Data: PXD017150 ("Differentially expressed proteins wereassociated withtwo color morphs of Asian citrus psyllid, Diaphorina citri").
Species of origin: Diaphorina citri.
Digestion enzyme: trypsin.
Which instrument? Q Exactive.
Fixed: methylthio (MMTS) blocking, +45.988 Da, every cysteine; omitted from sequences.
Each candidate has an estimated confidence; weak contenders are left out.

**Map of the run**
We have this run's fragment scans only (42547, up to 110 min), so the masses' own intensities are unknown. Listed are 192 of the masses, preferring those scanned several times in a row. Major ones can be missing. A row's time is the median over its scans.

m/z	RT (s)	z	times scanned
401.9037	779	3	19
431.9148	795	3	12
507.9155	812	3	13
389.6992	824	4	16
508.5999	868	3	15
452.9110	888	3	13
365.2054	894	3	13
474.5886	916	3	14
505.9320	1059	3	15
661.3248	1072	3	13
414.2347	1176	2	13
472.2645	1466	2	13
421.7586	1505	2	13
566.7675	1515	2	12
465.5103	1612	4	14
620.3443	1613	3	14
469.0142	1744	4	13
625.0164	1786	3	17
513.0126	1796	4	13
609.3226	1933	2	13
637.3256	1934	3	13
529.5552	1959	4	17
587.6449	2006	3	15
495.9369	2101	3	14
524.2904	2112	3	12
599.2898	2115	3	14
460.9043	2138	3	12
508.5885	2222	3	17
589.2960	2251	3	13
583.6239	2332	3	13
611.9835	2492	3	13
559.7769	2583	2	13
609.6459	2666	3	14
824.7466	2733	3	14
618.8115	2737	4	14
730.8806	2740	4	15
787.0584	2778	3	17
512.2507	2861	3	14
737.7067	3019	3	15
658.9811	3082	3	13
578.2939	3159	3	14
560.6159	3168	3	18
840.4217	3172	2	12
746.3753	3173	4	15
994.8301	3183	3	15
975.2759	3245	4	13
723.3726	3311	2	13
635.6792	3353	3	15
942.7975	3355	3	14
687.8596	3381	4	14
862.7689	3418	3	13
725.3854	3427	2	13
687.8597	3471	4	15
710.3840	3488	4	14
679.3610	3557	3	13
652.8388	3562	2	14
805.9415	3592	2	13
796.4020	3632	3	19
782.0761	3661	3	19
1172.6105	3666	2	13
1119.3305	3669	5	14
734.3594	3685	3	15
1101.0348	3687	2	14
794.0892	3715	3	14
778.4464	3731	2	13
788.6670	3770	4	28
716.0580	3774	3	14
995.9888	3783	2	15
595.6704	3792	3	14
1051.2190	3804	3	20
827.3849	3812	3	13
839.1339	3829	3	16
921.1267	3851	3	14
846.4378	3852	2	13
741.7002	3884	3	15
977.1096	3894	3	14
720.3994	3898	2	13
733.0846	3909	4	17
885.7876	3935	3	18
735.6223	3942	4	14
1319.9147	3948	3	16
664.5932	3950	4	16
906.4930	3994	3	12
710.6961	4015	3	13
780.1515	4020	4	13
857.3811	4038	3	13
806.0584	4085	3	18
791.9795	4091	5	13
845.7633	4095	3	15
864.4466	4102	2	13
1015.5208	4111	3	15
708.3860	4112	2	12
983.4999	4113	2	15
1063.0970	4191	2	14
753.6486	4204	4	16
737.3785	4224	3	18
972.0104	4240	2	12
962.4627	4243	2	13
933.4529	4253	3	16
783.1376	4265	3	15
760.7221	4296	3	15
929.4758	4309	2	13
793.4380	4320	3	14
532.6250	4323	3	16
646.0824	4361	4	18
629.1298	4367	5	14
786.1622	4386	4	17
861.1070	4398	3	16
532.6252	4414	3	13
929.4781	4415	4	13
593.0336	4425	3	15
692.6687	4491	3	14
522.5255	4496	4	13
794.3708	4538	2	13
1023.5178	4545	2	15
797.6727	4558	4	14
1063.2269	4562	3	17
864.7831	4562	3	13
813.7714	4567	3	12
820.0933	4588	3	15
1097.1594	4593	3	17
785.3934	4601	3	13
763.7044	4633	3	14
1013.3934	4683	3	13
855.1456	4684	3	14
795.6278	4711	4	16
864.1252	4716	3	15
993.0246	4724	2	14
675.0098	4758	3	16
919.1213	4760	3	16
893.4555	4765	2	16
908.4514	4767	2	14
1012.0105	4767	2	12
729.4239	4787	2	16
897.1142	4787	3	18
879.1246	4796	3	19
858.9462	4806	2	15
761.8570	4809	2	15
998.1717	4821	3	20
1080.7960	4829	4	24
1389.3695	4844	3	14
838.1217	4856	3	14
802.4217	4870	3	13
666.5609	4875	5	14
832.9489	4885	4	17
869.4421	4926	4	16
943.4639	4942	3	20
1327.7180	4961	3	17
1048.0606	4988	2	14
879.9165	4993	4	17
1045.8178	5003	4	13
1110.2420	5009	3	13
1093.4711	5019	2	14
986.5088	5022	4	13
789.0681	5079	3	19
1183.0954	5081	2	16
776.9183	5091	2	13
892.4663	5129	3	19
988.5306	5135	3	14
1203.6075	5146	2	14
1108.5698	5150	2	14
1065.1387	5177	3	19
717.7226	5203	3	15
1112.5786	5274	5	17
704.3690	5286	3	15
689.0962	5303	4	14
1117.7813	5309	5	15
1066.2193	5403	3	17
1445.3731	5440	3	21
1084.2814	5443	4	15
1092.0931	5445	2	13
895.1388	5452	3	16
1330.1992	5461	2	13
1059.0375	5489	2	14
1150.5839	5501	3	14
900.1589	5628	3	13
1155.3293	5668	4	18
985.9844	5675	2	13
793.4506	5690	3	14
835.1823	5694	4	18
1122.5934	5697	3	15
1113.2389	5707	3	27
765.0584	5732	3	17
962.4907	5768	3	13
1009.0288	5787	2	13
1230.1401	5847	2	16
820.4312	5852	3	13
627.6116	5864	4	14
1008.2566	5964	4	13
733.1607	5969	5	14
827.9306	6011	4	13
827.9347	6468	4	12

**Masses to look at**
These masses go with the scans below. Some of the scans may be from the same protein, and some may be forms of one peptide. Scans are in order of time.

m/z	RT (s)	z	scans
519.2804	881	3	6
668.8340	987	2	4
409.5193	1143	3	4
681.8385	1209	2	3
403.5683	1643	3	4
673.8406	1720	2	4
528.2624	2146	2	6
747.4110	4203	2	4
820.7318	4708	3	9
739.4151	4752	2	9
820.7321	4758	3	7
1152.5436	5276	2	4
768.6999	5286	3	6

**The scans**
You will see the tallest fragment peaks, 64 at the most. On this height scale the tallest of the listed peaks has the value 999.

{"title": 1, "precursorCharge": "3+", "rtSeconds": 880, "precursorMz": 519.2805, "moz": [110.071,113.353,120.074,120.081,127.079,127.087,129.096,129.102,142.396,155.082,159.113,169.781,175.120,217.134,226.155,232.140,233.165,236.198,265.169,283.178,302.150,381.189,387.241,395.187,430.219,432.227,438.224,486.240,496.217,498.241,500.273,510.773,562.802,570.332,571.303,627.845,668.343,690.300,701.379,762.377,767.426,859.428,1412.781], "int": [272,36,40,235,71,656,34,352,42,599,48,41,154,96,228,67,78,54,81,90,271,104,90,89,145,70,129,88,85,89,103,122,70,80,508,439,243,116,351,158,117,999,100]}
Leading candidate: GPFLGPKPSEENKR (highly likely, 90%)
Fragment ions:
* 175.120 = y1 +R
* 762.377 = y6
* 859.428 = y7 +P
* 430.219 = y7++
* 571.303 = y10++ +GPK
* 627.845 = y11++ +L
* 701.379 = y12++ +F
* 500.273 = y13+++ +P
* 155.082 = b2 +GP
* 302.150 = b3 +F
* 127.087 = a2
* 226.155 = internal PK
* 283.178 = internal GPK
* 120.081 = imm. F

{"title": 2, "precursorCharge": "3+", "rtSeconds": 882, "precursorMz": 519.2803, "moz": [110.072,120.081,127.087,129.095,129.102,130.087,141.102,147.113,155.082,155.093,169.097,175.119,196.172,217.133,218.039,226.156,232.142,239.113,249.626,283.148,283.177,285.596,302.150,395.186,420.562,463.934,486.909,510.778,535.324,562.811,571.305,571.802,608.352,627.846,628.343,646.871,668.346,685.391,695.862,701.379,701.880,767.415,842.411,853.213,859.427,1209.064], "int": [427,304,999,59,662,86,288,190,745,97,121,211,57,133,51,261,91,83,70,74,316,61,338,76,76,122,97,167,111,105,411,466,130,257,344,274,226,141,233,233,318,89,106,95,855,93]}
The same precursor as scan 1 and at about the same time. Recurring here: that scan's b2, b3, y1, y7, y10++, y11++ and y12++.
Leading candidate: GPFLGPKPSEENKR (highly likely, 90%)
Fragment ions:
* 175.119 = y1 +R
* 859.427 = y7
* 571.305 = y10++ +GPK
* 627.846 = y11++ +L
* 701.379 = y12++ +F
* 155.082 = b2 +GP
* 302.150 = b3 +F
* 127.087 = a2
* 226.156 = internal PK
* 283.177 = internal GPK
* 120.081 = imm. F
* 571.802 = y10++ M+1
* 628.343 = y11++ M+1
* 701.880 = y12++ M+1

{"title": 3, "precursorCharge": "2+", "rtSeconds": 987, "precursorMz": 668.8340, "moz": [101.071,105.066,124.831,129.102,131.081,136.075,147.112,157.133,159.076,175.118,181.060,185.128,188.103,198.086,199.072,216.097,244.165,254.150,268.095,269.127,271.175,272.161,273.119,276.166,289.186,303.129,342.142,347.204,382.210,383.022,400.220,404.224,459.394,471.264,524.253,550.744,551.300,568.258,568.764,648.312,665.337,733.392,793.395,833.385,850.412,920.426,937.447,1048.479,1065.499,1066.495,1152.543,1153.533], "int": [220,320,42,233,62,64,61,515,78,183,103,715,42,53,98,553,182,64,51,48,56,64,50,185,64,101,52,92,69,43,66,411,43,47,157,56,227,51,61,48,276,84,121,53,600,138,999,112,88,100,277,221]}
Leading candidate: LASQSGQNFGATR (almost certain, 99%)
Fragment ions:
* 175.118 = y1 +R
* 276.166 = y2 +T
* 347.204 = y3 +A
* 404.224 = y4 +G
* 551.300 = y5 +F
* 665.337 = y6 +N
* 793.395 = y7 +Q
* 850.412 = y8 +G
* 937.447 = y9 +S
* 1065.499 = y10 +Q
* 1152.543 = y11 +S
* 185.128 = b2 +LA
* 272.161 = b3 +S
* 400.220 = b4 +Q
* 648.312 = y6-NH3
* 833.385 = y8-NH3
* 920.426 = y9-NH3
* 1048.479 = y10-NH3
* 524.253 = y10-H2O++
* 568.258 = y11-NH3++
* 254.150 = b3-H2O
* 382.210 = b4-H2O
* 157.133 = a2
* 244.165 = a3
* 131.081 = internal AS-CO
* 159.076 = internal AS
* 188.103 = internal SQ-CO
* 198.086 = internal SQ-H2O
* 216.097 = internal SQ
* 273.119 = internal QSG
* 303.129 = internal SQS
* 101.071 = imm. Q
* 568.764 = y11-NH3++ M+1
* 1066.495 = y10 M+1

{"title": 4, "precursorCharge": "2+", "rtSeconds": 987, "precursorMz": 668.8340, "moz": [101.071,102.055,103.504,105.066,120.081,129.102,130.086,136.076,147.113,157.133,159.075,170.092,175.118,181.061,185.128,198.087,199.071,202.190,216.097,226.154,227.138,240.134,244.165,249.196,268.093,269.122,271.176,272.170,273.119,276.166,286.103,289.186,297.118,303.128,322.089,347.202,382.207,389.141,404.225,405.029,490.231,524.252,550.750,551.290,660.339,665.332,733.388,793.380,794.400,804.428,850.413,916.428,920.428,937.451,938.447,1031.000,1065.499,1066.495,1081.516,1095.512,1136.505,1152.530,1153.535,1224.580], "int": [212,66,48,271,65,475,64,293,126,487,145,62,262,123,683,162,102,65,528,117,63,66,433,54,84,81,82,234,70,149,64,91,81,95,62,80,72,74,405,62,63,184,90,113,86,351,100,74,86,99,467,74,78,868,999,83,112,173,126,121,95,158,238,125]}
Same precursor as scan 3 and at about the same time. Recurring here: that scan's y4, y5, y6, y7, y8, y9, y10 and y11.
Leading candidate: LASQSGQNFGATR (almost certain, 99%)
Fragment ions:
* 175.118 = y1 +R
* 276.166 = y2 +T
* 347.202 = y3 +A
* 404.225 = y4 +G
* 551.290 = y5 +F
* 665.332 = y6 +N
* 793.380 = y7 +Q
* 850.413 = y8 +G
* 937.451 = y9 +S
* 1065.499 = y10 +Q
* 1152.530 = y11 +S
* 185.128 = b2 +LA
* 920.428 = y9-NH3
* 524.252 = y10-H2O++
* 382.207 = b4-H2O
* 157.133 = a2
* 244.165 = a3
* 159.075 = internal AS
* 198.087 = internal SQ-H2O
* 216.097 = internal SQ
* 273.119 = internal QSG
* 303.128 = internal SQS
* 101.071 = imm. Q
* 120.081 = imm. F
* 938.447 = y9 M+1

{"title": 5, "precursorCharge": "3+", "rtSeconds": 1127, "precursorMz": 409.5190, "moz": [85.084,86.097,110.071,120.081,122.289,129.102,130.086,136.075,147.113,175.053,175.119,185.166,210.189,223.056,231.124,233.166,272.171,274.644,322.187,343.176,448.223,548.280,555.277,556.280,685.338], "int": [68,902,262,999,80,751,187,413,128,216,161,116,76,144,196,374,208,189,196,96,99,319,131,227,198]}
Leading candidate: TCYKHPEFR (highly likely, 95%)
Fragment ions:
* 175.119 = y1 +R
* 322.187 = y2 +F
* 548.280 = y4 +PE
* 274.644 = y4++
* 685.338 = y5 +H
* 343.176 = y5++
* 223.056 = a2
* 110.071 = imm. H
* 120.081 = imm. F
* 136.075 = imm. Y

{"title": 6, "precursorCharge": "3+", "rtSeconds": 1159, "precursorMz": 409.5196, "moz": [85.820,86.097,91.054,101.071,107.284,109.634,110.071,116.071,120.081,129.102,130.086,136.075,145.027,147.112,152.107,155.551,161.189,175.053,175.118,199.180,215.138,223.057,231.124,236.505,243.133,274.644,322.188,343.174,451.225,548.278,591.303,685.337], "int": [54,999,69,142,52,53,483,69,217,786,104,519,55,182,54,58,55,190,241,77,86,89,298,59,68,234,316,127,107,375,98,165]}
Same precursor as scan 5. Shared peaks include that scan's y1, y2, y4, y4++, y5 and y5++.
Leading candidate: TCYKHPEFR (almost certain, 99%)
Fragment ions:
* 175.118 = y1 +R
* 322.188 = y2 +F
* 451.225 = y3 +E
* 548.278 = y4 +P
* 274.644 = y4++
* 685.337 = y5 +H
* 343.174 = y5++
* 223.057 = a2
* 110.071 = imm. H
* 120.081 = imm. F
* 136.075 = imm. Y

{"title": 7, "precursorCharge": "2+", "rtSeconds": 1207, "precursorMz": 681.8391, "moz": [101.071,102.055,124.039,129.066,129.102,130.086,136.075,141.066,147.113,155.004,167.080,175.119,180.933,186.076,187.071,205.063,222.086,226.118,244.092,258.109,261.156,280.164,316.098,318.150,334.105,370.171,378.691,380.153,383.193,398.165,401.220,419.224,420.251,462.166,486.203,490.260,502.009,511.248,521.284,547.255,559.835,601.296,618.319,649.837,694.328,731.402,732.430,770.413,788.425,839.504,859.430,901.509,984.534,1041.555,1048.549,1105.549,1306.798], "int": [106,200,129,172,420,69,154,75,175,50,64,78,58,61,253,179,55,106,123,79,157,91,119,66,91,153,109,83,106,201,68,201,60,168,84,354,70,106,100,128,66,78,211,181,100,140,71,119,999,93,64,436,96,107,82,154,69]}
Leading candidate: AGEGM[Oxidation]IGLQAGTNK (almost certain, 99%)
Fragment ions:
* 147.113 = y1 +K
* 261.156 = y2 +N
* 419.224 = y4 +GT
* 490.260 = y5 +A
* 618.319 = y6 +Q
* 731.402 = y7 +L
* 788.425 = y8 +G
* 901.509 = y9 +I
* 1048.549 = y10 +M[Oxidation]
* 129.066 = b2 +AG
* 258.109 = b3 +E
* 462.166 = b5 +GM[Oxidation]
* 129.102 = y1-H2O
* 130.086 = y1-NH3
* 401.220 = y4-H2O
* 601.296 = y6-NH3
* 770.413 = y8-H2O
* 398.165 = b5-CH4SO
* 511.248 = b6-CH4SO
* 101.071 = a2
* 649.837 = precursor-CH4SO++
* 187.071 = internal GE
* 205.063 = internal GM[Oxidation]
* 244.092 = internal GEG
* 316.098 = internal EGM[Oxidation]-H2O
* 318.150 = internal GM[Oxidation]I
* 334.105 = internal EGM[Oxidation]
* 102.055 = imm. E

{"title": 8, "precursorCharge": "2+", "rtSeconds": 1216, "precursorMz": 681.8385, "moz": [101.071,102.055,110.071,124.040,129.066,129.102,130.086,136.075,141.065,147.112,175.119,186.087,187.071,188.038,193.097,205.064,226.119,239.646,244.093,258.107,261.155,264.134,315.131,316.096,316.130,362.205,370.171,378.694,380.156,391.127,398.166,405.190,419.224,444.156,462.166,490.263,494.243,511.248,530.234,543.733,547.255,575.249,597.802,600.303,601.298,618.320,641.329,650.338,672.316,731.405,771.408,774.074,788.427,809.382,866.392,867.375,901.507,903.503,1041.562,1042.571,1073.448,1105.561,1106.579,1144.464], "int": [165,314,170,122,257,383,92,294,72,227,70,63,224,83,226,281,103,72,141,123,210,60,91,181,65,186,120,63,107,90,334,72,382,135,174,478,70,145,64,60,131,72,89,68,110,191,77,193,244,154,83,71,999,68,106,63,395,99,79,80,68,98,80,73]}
The same precursor as scan 7 and at about the same time. The peaks in common include scan 7's y1, y2, y4, y5, y6, y7, y8 and y9.
Leading candidate: AGEGM[Oxidation]IGLQAGTNK (almost certain, 99%)
Fragment ions:
* 147.112 = y1 +K
* 261.155 = y2 +N
* 362.205 = y3 +T
* 419.224 = y4 +G
* 490.263 = y5 +A
* 618.320 = y6 +Q
* 731.405 = y7 +L
* 788.427 = y8 +G
* 901.507 = y9 +I
* 1105.561 = y11 +GM[Oxidation]
* 129.066 = b2 +AG
* 258.107 = b3 +E
* 315.131 = b4 +G
* 462.166 = b5 +M[Oxidation]
* 575.249 = b6 +I
* 129.102 = y1-H2O
* 130.086 = y1-NH3
* 600.303 = y6-H2O
* 601.298 = y6-NH3
* 771.408 = y8-NH3
* 1041.562 = y11-CH4SO
* 398.166 = b5-CH4SO
* 444.156 = b5-H2O
* 511.248 = b6-CH4SO
* 101.071 = a2
* 547.255 = a6
* 187.071 = internal GE
* 205.064 = internal GM[Oxidation]
* 244.093 = internal GEG
* 391.127 = internal GEGM[Oxidation]
* 102.055 = imm. E
* 1042.571 = y11-CH4SO M+1

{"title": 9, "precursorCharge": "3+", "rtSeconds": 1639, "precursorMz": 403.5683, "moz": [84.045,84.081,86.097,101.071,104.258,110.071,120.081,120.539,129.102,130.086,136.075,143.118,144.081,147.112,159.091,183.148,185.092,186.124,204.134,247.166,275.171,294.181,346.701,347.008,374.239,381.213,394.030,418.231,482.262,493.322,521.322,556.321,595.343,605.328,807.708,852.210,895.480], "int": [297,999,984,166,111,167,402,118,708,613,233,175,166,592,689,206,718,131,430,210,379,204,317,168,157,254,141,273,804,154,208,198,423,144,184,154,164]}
Leading candidate: PGRPLWQVAGK (almost certain, 99%)
Fragment ions:
* 147.112 = y1 +K
* 204.134 = y2 +G
* 275.171 = y3 +A
* 374.239 = y4 +V
* 556.321 = y10++
* 521.322 = b5
* 418.231 = b7++ +WQ
* 129.102 = y1-H2O
* 130.086 = y1-NH3
* 186.124 = y2-H2O
* 493.322 = a5
* 84.045 = imm. Q-NH3
* 84.081 = imm. K-NH3
* 86.097 = imm. L/I
* 101.071 = imm. Q
* 159.091 = imm. W

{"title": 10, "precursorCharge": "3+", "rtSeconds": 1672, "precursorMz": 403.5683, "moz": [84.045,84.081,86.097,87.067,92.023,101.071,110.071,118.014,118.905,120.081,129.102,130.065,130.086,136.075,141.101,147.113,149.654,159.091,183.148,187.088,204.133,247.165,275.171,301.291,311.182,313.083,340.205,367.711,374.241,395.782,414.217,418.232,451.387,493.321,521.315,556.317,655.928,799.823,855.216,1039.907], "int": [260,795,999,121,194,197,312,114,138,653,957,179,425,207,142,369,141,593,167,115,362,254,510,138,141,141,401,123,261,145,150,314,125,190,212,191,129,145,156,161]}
The same precursor as scan 9. Recurring here: that scan's b5, b7++, y1, y2, y3, y4 and y10++.
Leading candidate: PGRPLWQVAGK (almost certain, 99%)
Fragment ions:
* 147.113 = y1 +K
* 204.133 = y2 +G
* 275.171 = y3 +A
* 374.241 = y4 +V
* 556.317 = y10++
* 311.182 = b3 +PGR
* 521.315 = b5 +PL
* 418.232 = b7++ +WQ
* 129.102 = y1-H2O
* 130.086 = y1-NH3
* 493.321 = a5
* 84.045 = imm. Q-NH3
* 84.081 = imm. K-NH3
* 86.097 = imm. L/I
* 101.071 = imm. Q
* 159.091 = imm. W

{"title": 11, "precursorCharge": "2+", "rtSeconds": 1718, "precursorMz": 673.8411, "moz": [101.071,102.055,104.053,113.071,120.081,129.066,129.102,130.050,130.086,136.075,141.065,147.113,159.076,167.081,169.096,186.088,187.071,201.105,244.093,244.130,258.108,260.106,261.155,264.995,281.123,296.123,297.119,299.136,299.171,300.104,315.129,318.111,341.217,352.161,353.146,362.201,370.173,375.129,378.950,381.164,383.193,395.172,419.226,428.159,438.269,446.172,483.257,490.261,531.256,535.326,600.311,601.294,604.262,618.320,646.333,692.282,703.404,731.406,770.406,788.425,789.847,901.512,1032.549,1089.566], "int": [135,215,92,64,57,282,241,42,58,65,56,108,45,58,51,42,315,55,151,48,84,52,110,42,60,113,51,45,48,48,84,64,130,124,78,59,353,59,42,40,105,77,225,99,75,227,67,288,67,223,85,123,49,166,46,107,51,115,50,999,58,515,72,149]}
Against scan 8, this peptide measures about 15.99 Da lighter. The peaks in common include scan 8's y2, y3, y4, y5, y6, y7, y8 and y9. Moved by the same mass: that scan's b5 to 446.172, y11 to 1089.566.
Leading candidate: AGEGMIGLQAGTNK (almost certain, 99%)
Fragment ions:
* 147.113 = y1 +K
* 261.155 = y2 +N
* 362.201 = y3 +T
* 419.226 = y4 +G
* 490.261 = y5 +A
* 618.320 = y6 +Q
* 731.406 = y7 +L
* 788.425 = y8 +G
* 901.512 = y9 +I
* 1032.549 = y10 +M
* 1089.566 = y11 +G
* 129.066 = b2 +AG
* 258.108 = b3 +E
* 315.129 = b4 +G
* 446.172 = b5 +M
* 129.102 = y1-H2O
* 130.086 = y1-NH3
* 244.130 = y2-NH3
* 600.311 = y6-H2O
* 601.294 = y6-NH3
* 297.119 = b4-H2O
* 428.159 = b5-H2O
* 101.071 = a2
* 141.065 = internal GT-H2O
* 159.076 = internal GT
* 187.071 = internal GE
* 244.093 = internal GEG
* 299.171 = internal GLQ
* 318.111 = internal EGM
* 102.055 = imm. E
* 104.053 = imm. M

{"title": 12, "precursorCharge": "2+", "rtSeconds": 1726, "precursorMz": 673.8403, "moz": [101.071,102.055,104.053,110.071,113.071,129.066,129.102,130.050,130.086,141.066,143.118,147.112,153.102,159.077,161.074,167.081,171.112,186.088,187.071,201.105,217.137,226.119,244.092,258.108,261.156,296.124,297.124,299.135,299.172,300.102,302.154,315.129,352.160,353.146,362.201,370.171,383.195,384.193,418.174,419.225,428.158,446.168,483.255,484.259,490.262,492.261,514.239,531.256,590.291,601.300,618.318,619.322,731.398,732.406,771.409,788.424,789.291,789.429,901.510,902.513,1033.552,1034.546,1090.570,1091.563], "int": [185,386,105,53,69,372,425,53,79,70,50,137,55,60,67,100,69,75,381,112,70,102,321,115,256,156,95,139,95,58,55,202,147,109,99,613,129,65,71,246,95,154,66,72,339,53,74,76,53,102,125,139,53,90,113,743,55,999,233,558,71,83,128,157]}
The same precursor as scan 11 and at about the same time. Shared peaks include scan 11's y2, y3, y4, y5, y6, y7, y8 and y9.
Leading candidate: AGEGMIGLQAGTNK (almost certain, 99%)
Fragment ions:
* 147.112 = y1 +K
* 261.156 = y2 +N
* 362.201 = y3 +T
* 419.225 = y4 +G
* 490.262 = y5 +A
* 618.318 = y6 +Q
* 731.398 = y7 +L
* 788.424 = y8 +G
* 901.510 = y9 +I
* 129.066 = b2 +AG
* 258.108 = b3 +E
* 315.129 = b4 +G
* 446.168 = b5 +M
* 129.102 = y1-H2O
* 130.086 = y1-NH3
* 601.300 = y6-NH3
* 428.158 = b5-H2O
* 101.071 = a2
* 418.174 = a5
* 244.092 = internal GEG
* 299.172 = internal GLQ
* 302.154 = internal GMI
* 102.055 = imm. E
* 104.053 = imm. M

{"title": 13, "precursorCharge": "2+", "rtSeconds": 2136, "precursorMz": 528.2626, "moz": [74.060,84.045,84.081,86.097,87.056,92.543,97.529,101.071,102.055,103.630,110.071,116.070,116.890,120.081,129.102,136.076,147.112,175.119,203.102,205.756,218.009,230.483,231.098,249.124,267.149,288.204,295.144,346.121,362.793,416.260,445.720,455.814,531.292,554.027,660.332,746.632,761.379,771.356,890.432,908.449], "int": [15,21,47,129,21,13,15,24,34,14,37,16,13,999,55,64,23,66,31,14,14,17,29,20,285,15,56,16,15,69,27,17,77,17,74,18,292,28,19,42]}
Leading candidate: FFTEDQLR (almost certain, 99%)
Fragment ions:
* 175.119 = y1 +R
* 288.204 = y2 +L
* 416.260 = y3 +Q
* 531.292 = y4 +D
* 660.332 = y5 +E
* 761.379 = y6 +T
* 908.449 = y7 +F
* 295.144 = b2 +FF
* 890.432 = y7-H2O
* 445.720 = y7-H2O++
* 267.149 = a2
* 203.102 = internal TE-CO
* 231.098 = internal TE
* 249.124 = internal FT
* 74.060 = imm. T
* 84.045 = imm. E-H2O
* 86.097 = imm. L/I
* 101.071 = imm. Q
* 102.055 = imm. E
* 120.081 = imm. F

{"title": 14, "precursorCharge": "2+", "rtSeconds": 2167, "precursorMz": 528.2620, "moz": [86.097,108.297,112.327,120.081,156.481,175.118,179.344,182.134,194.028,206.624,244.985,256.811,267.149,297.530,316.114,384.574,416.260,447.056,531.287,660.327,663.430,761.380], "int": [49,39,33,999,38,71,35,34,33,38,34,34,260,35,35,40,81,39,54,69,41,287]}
The same precursor as scan 13. The peaks in common include that scan's y1, y3, y4, y5 and y6.
Leading candidate: FFTEDQLR (almost certain, 99%)
Fragment ions:
* 175.118 = y1 +R
* 416.260 = y3 +QL
* 531.287 = y4 +D
* 660.327 = y5 +E
* 761.380 = y6 +T
* 267.149 = a2
* 86.097 = imm. L/I
* 120.081 = imm. F

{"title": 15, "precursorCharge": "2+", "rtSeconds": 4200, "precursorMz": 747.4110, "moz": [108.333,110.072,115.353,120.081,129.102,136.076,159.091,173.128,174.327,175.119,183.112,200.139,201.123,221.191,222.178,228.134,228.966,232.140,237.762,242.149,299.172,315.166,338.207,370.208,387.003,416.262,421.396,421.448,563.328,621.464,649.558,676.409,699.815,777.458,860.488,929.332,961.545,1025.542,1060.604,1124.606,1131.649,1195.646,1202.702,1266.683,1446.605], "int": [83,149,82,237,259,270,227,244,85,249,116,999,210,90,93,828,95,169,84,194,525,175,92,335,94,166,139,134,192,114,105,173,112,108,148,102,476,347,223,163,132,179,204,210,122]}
Leading candidate: NIAAVTM[Oxidation]TIFALGR (almost certain, 99%)
Fragment ions:
* 175.119 = y1 +R
* 232.140 = y2 +G
* 416.262 = y4 +AL
* 563.328 = y5 +F
* 676.409 = y6 +I
* 777.458 = y7 +T
* 1025.542 = y9 +TM[Oxidation]
* 1124.606 = y10 +V
* 1195.646 = y11 +A
* 1266.683 = y12 +A
* 228.134 = b2 +NI
* 299.172 = b3 +A
* 370.208 = b4 +A
* 961.545 = y9-CH4SO
* 1131.649 = y11-CH4SO
* 200.139 = a2
* 173.128 = internal VT-CO
* 183.112 = internal VT-H2O
* 201.123 = internal VT
* 242.149 = internal AAV
* 120.081 = imm. F

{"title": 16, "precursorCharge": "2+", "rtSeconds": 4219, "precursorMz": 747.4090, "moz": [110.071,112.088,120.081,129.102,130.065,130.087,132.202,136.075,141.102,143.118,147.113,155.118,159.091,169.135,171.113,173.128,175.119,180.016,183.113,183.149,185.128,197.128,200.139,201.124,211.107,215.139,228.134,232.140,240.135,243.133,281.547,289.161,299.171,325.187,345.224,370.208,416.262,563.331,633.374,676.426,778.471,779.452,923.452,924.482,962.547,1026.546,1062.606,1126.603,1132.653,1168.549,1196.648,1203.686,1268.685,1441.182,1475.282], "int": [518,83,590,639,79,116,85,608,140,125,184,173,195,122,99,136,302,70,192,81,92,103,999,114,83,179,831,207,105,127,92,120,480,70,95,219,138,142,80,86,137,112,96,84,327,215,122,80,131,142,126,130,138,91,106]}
Same precursor as scan 15 and at about the same time. Recurring here: scan 15's b2, b3, b4, y1, y2, y4 and y5.
Leading candidate: NIAAVTM[Oxidation]TIFALGR (almost certain, 99%)
Fragment ions:
* 175.119 = y1 +R
* 232.140 = y2 +G
* 345.224 = y3 +L
* 416.262 = y4 +A
* 563.331 = y5 +F
* 228.134 = b2 +NI
* 299.171 = b3 +A
* 370.208 = b4 +A
* 211.107 = b2-NH3
* 200.139 = a2
* 112.088 = imm. R-NH3
* 120.081 = imm. F

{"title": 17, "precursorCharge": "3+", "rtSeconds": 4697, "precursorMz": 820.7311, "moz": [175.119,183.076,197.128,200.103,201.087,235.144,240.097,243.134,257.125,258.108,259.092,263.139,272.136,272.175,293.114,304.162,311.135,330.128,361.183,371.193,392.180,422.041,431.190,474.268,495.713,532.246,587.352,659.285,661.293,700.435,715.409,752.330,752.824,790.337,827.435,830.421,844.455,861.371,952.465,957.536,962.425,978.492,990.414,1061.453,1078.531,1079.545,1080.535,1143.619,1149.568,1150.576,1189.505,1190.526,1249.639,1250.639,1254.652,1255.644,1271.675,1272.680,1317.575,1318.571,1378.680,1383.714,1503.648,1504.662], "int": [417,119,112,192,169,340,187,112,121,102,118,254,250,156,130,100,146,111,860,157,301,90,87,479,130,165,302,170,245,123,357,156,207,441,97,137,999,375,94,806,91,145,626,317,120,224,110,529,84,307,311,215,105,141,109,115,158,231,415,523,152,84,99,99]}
Leading candidate: RDPYEEAEAQQWIEQIIGER (almost certain, 99%)
Fragment ions:
* 175.119 = y1 +R
* 304.162 = y2 +E
* 361.183 = y3 +G
* 474.268 = y4 +I
* 587.352 = y5 +I
* 715.409 = y6 +Q
* 844.455 = y7 +E
* 957.536 = y8 +I
* 1143.619 = y9 +W
* 1271.675 = y10 +Q
* 272.136 = b2 +RD
* 532.246 = b4 +PY
* 661.293 = b5 +E
* 790.337 = b6 +E
* 861.371 = b7 +A
* 431.190 = b7++
* 990.414 = b8 +E
* 495.713 = b8++
* 1061.453 = b9 +A
* 1189.505 = b10 +Q
* 1317.575 = b11 +Q
* 659.285 = b11++
* 1503.648 = b12 +W
* 752.330 = b12++
* 827.435 = y7-NH3
* 1254.652 = y10-NH3
* 962.425 = a8
* 183.076 = internal EA-H2O
* 200.103 = internal AQ
* 201.087 = internal EA
* 240.097 = internal EQ-H2O
* 243.134 = internal IE
* 257.125 = internal QQ
* 258.108 = internal EQ
* 259.092 = internal EE
* 293.114 = internal YE
* 330.128 = internal EEA
* 371.193 = internal IEQ
* 752.824 = b12++ M+1
* 1272.680 = y10 M+1
* 1318.571 = b11 M+1
* 1504.662 = b12 M+1

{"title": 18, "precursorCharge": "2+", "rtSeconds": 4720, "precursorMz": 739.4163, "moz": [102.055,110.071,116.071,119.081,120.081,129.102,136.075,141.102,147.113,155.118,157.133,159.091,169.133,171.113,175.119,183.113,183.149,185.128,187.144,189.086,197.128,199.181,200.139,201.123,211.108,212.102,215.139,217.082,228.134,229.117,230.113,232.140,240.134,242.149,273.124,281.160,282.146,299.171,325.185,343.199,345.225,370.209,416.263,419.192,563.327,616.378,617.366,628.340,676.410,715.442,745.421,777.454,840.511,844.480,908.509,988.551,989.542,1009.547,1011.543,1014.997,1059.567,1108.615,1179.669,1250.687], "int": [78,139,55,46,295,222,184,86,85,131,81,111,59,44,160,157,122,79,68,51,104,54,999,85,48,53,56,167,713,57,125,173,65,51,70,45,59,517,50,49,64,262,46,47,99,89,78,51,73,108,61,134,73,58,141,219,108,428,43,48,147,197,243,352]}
Relative to scan 16, the neutral mass is about 15.99 Da lighter. Recurring here: scan 16's b2, b3, b4, y1, y2, y3, y4 and y5.
Leading candidate: NIAAVTMTIFALGR (almost certain, 99%)
Fragment ions:
* 175.119 = y1 +R
* 232.140 = y2 +G
* 345.225 = y3 +L
* 416.263 = y4 +A
* 563.327 = y5 +F
* 676.410 = y6 +I
* 777.454 = y7 +T
* 908.509 = y8 +M
* 1009.547 = y9 +T
* 1108.615 = y10 +V
* 1179.669 = y11 +A
* 1250.687 = y12 +A
* 228.134 = b2 +NI
* 299.171 = b3 +A
* 370.209 = b4 +A
* 211.108 = b2-NH3
* 281.160 = b3-H2O
* 282.146 = b3-NH3
* 200.139 = a2
* 157.133 = internal IA-CO
* 171.113 = internal AV
* 183.113 = internal VT-H2O
* 185.128 = internal IA
* 187.144 = internal TI-CO
* 197.128 = internal TI-H2O
* 201.123 = internal VT
* 215.139 = internal TI
* 242.149 = internal AAV
* 343.199 = internal AAVT
* 120.081 = imm. F

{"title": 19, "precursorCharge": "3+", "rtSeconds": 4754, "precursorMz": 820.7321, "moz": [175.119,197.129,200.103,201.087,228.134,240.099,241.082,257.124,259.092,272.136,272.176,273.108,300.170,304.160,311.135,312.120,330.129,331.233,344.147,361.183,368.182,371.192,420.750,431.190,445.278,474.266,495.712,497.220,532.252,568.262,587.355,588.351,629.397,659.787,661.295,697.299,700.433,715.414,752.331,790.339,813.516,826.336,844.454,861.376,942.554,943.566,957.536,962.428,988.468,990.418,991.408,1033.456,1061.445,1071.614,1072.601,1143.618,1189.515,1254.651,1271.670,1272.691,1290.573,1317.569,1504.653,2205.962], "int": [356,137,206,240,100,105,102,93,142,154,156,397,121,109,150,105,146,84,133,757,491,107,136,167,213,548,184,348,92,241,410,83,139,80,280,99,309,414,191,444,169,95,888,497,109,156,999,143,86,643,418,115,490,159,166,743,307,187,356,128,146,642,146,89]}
Same precursor as scan 17. The peaks in common include scan 17's y3, y4, y5, y6, y7, y8, y9 and y10.
Leading candidate: RDPYEEAEAQQWIEQIIGER (almost certain, 99%)
Fragment ions:
* 175.119 = y1 +R
* 304.160 = y2 +E
* 361.183 = y3 +G
* 474.266 = y4 +I
* 587.355 = y5 +I
* 715.414 = y6 +Q
* 844.454 = y7 +E
* 957.536 = y8 +I
* 1143.618 = y9 +W
* 1271.670 = y10 +Q
* 272.136 = b2 +RD
* 532.252 = b4 +PY
* 661.295 = b5 +E
* 790.339 = b6 +E
* 861.376 = b7 +A
* 431.190 = b7++
* 990.418 = b8 +E
* 495.712 = b8++
* 1189.515 = b10 +AQ
* 1317.569 = b11 +Q
* 752.331 = b12++ +W
* 1254.651 = y10-NH3
* 962.428 = a8
* 200.103 = internal AQ
* 201.087 = internal EA
* 241.082 = internal EE-H2O
* 257.124 = internal QQ
* 259.092 = internal EE
* 272.176 = internal WI-CO
* 300.170 = internal WI
* 312.120 = internal EEA-H2O
* 330.129 = internal EEA
* 371.192 = internal IEQ

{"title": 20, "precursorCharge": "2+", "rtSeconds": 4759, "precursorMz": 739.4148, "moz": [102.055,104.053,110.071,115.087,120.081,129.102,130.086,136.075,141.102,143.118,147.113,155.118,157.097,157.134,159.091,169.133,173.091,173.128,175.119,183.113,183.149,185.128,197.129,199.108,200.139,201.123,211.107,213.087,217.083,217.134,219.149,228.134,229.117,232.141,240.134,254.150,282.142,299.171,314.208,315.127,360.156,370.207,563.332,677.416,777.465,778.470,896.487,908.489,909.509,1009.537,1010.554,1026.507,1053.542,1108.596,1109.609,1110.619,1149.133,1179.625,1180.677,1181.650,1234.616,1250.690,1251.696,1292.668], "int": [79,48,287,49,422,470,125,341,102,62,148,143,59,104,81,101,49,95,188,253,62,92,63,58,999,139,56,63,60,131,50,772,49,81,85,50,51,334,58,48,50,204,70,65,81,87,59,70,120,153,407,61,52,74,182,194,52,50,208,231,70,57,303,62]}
Same precursor as scan 18. The peaks in common include scan 18's b4, y1, y2, y5, y7, y8, y9 and y12.
Leading candidate: NIAAVTMTIFALGR (almost certain, 99%)
Fragment ions:
* 175.119 = y1 +R
* 232.141 = y2 +G
* 563.332 = y5 +FAL
* 777.465 = y7 +TI
* 908.489 = y8 +M
* 1009.537 = y9 +T
* 1250.690 = y12 +AAV
* 228.134 = b2 +NI
* 299.171 = b3 +A
* 370.207 = b4 +A
* 211.107 = b2-NH3
* 282.142 = b3-NH3
* 200.139 = a2
* 104.053 = imm. M
* 120.081 = imm. F

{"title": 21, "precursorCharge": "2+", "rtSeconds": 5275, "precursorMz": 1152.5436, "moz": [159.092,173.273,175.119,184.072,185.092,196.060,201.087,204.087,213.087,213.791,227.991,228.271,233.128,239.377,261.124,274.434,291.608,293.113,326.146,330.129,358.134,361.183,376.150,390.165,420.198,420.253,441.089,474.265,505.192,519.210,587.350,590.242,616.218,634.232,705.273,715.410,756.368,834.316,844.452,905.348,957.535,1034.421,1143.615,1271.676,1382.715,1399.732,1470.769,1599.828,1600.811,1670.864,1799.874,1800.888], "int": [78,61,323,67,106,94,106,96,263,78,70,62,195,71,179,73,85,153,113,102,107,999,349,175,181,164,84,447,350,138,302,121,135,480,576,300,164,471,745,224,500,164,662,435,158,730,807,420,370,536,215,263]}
Against scan 17, this peptide measures about 156.10 Da lighter. The peaks in common include that scan's y3, y4, y5, y6, y7, y8, y9 and y10. Moved by the same mass: that scan's b4 to 376.150 (b3 here), b5 to 505.192 (b4 here), b6 to 634.232 (b5 here), b7 to 705.273 (b6 here), b8 to 834.316 (b7 here).
Leading candidate: DPYEEAEAQQWIEQIIGER (almost certain, 99%)
Fragment ions:
* 175.119 = y1 +R
* 361.183 = y3 +GE
* 474.265 = y4 +I
* 587.350 = y5 +I
* 715.410 = y6 +Q
* 844.452 = y7 +E
* 957.535 = y8 +I
* 1143.615 = y9 +W
* 1271.676 = y10 +Q
* 1399.732 = y11 +Q
* 1470.769 = y12 +A
* 213.087 = b2 +DP
* 376.150 = b3 +Y
* 505.192 = b4 +E
* 634.232 = b5 +E
* 705.273 = b6 +A
* 834.316 = b7 +E
* 905.348 = b8 +A
* 1382.715 = y11-NH3
* 185.092 = a2
* 201.087 = internal EA
* 233.128 = internal PY-CO
* 261.124 = internal PY
* 293.113 = internal YE
* 330.129 = internal EEA
* 390.165 = internal PYE
* 519.210 = internal PYEE
* 590.242 = internal PYEEA
* 159.092 = imm. W

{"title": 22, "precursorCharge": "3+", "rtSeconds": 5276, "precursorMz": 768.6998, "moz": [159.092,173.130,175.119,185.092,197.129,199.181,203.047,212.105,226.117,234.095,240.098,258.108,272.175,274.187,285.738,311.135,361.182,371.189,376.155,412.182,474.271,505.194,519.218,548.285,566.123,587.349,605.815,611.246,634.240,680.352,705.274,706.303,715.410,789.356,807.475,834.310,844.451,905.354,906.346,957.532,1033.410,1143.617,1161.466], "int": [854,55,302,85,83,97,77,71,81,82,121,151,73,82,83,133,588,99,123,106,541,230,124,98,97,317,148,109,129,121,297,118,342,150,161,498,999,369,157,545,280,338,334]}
The same neutral mass as scan 21, in a different charge state and at about the same time. Shared peaks include scan 21's y1, y3, y4, y5, y6, y7, y8 and y9.
Leading candidate: DPYEEAEAQQWIEQIIGER (almost certain, 99%)
Fragment ions:
* 175.119 = y1 +R
* 361.182 = y3 +GE
* 474.271 = y4 +I
* 587.349 = y5 +I
* 715.410 = y6 +Q
* 844.451 = y7 +E
* 957.532 = y8 +I
* 1143.617 = y9 +W
* 376.155 = b3 +DPY
* 505.194 = b4 +E
* 634.240 = b5 +E
* 705.274 = b6 +A
* 834.310 = b7 +E
* 905.354 = b8 +A
* 1033.410 = b9 +Q
* 1161.466 = b10 +Q
* 185.092 = a2
* 240.098 = internal EQ-H2O
* 258.108 = internal EQ
* 371.189 = internal IEQ
* 159.092 = imm. W

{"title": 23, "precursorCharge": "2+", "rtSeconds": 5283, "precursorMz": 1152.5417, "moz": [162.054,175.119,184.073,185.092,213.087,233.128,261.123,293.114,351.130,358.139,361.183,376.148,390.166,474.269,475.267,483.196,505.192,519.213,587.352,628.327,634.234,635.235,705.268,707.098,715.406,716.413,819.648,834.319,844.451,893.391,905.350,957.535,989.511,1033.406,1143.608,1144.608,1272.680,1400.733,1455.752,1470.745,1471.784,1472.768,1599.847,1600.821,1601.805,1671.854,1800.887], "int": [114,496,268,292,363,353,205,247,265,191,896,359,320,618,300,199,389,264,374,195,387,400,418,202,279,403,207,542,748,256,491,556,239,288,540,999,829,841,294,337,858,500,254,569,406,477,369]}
Same precursor as scan 21 and at about the same time. The peaks in common include that scan's y3, y4, y5, y6, y7, y8, y9 and y12.
Leading candidate: DPYEEAEAQQWIEQIIGER (almost certain, 99%)
Fragment ions:
* 175.119 = y1 +R
* 361.183 = y3 +GE
* 474.269 = y4 +I
* 587.352 = y5 +I
* 715.406 = y6 +Q
* 844.451 = y7 +E
* 957.535 = y8 +I
* 1143.608 = y9 +W
* 1470.745 = y12 +AQQ
* 213.087 = b2 +DP
* 376.148 = b3 +Y
* 505.192 = b4 +E
* 634.234 = b5 +E
* 705.268 = b6 +A
* 834.319 = b7 +E
* 905.350 = b8 +A
* 1033.406 = b9 +Q
* 358.139 = b3-H2O
* 185.092 = a2
* 233.128 = internal PY-CO
* 261.123 = internal PY
* 293.114 = internal YE
* 390.166 = internal PYE

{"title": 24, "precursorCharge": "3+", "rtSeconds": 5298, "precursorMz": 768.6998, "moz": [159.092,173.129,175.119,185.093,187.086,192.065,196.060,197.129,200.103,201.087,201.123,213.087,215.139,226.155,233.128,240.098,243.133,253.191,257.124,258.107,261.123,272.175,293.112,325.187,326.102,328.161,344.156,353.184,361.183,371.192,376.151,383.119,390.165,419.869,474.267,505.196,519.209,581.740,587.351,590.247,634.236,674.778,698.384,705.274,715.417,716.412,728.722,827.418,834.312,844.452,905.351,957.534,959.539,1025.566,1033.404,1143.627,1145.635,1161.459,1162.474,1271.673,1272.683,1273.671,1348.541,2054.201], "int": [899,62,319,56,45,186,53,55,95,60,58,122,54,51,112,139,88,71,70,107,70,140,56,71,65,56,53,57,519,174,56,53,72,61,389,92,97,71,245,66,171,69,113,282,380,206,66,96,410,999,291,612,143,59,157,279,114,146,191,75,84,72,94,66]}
The same precursor as scan 22 and at about the same time. The peaks in common include that scan's b10, y1, y3, y4, y5, y6, y7 and y8.
Leading candidate: DPYEEAEAQQWIEQIIGER (almost certain, 99%)
Fragment ions:
* 175.119 = y1 +R
* 361.183 = y3 +GE
* 474.267 = y4 +I
* 587.351 = y5 +I
* 715.417 = y6 +Q
* 844.452 = y7 +E
* 957.534 = y8 +I
* 1271.673 = y10 +QW
* 213.087 = b2 +DP
* 376.151 = b3 +Y
* 505.196 = b4 +E
* 634.236 = b5 +E
* 705.274 = b6 +A
* 834.312 = b7 +E
* 905.351 = b8 +A
* 1033.404 = b9 +Q
* 1161.459 = b10 +Q
* 344.156 = y3-NH3
* 698.384 = y6-NH3
* 827.418 = y7-NH3
* 185.093 = a2
* 200.103 = internal AQ
* 201.087 = internal EA
* 215.139 = internal IE-CO
* 233.128 = internal PY-CO
* 240.098 = internal EQ-H2O
* 243.133 = internal IE
* 257.124 = internal QQ
* 258.107 = internal EQ
* 261.123 = internal PY
* 293.112 = internal YE
* 328.161 = internal AQQ
* 353.184 = internal IEQ-H2O
* 371.192 = internal IEQ
* 390.165 = internal PYE
* 519.209 = internal PYEE
* 590.247 = internal PYEEA
* 159.092 = imm. W
* 1272.683 = y10 M+1

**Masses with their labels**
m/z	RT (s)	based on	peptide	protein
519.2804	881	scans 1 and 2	GPFLGPKPSEENKR	LOW QUALITY PROTEIN: muscle-specific protein 20-like (A0A3Q0JF18)
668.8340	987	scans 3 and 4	LASQSGQNFGATR	LOW QUALITY PROTEIN: muscle-specific protein 20-like (A0A3Q0JF18)
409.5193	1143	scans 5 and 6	TCYKHPEFR	LOW QUALITY PROTEIN: muscle-specific protein 20-like (A0A3Q0JF18)
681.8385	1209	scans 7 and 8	AGEGM[Oxidation]IGLQAGTNK	LOW QUALITY PROTEIN: muscle-specific protein 20-like (A0A3Q0JF18)
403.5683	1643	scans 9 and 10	PGRPLWQVAGK	LOW QUALITY PROTEIN: muscle-specific protein 20-like (A0A3Q0JF18)
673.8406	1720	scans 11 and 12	AGEGMIGLQAGTNK	LOW QUALITY PROTEIN: muscle-specific protein 20-like (A0A3Q0JF18)
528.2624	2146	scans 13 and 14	FFTEDQLR	LOW QUALITY PROTEIN: muscle-specific protein 20-like (A0A3Q0JF18)
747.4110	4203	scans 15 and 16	NIAAVTM[Oxidation]TIFALGR	LOW QUALITY PROTEIN: muscle-specific protein 20-like (A0A3Q0JF18)
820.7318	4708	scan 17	RDPYEEAEAQQWIEQIIGER	LOW QUALITY PROTEIN: muscle-specific protein 20-like (A0A3Q0JF18)
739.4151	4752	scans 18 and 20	NIAAVTMTIFALGR	LOW QUALITY PROTEIN: muscle-specific protein 20-like (A0A3Q0JF18)
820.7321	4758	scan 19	RDPYEEAEAQQWIEQIIGER	LOW QUALITY PROTEIN: muscle-specific protein 20-like (A0A3Q0JF18)
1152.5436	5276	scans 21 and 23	DPYEEAEAQQWIEQIIGER	LOW QUALITY PROTEIN: muscle-specific protein 20-like (A0A3Q0JF18)
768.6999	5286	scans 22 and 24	DPYEEAEAQQWIEQIIGER	LOW QUALITY PROTEIN: muscle-specific protein 20-like (A0A3Q0JF18)

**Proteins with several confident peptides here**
- Scans 1, 2, 3, 4, 5, 6, 7, 8, 9, 10, 11, 12, 13, 14, 15, 16, 17, 18, 19, 20, 21, 22, 23 and 24: 9 peptides of LOW QUALITY PROTEIN: muscle-specific protein 20-like (LOC103519993, A0A3Q0JF18). These scans cover residues 2-32 and 89-160 of its 166 residues.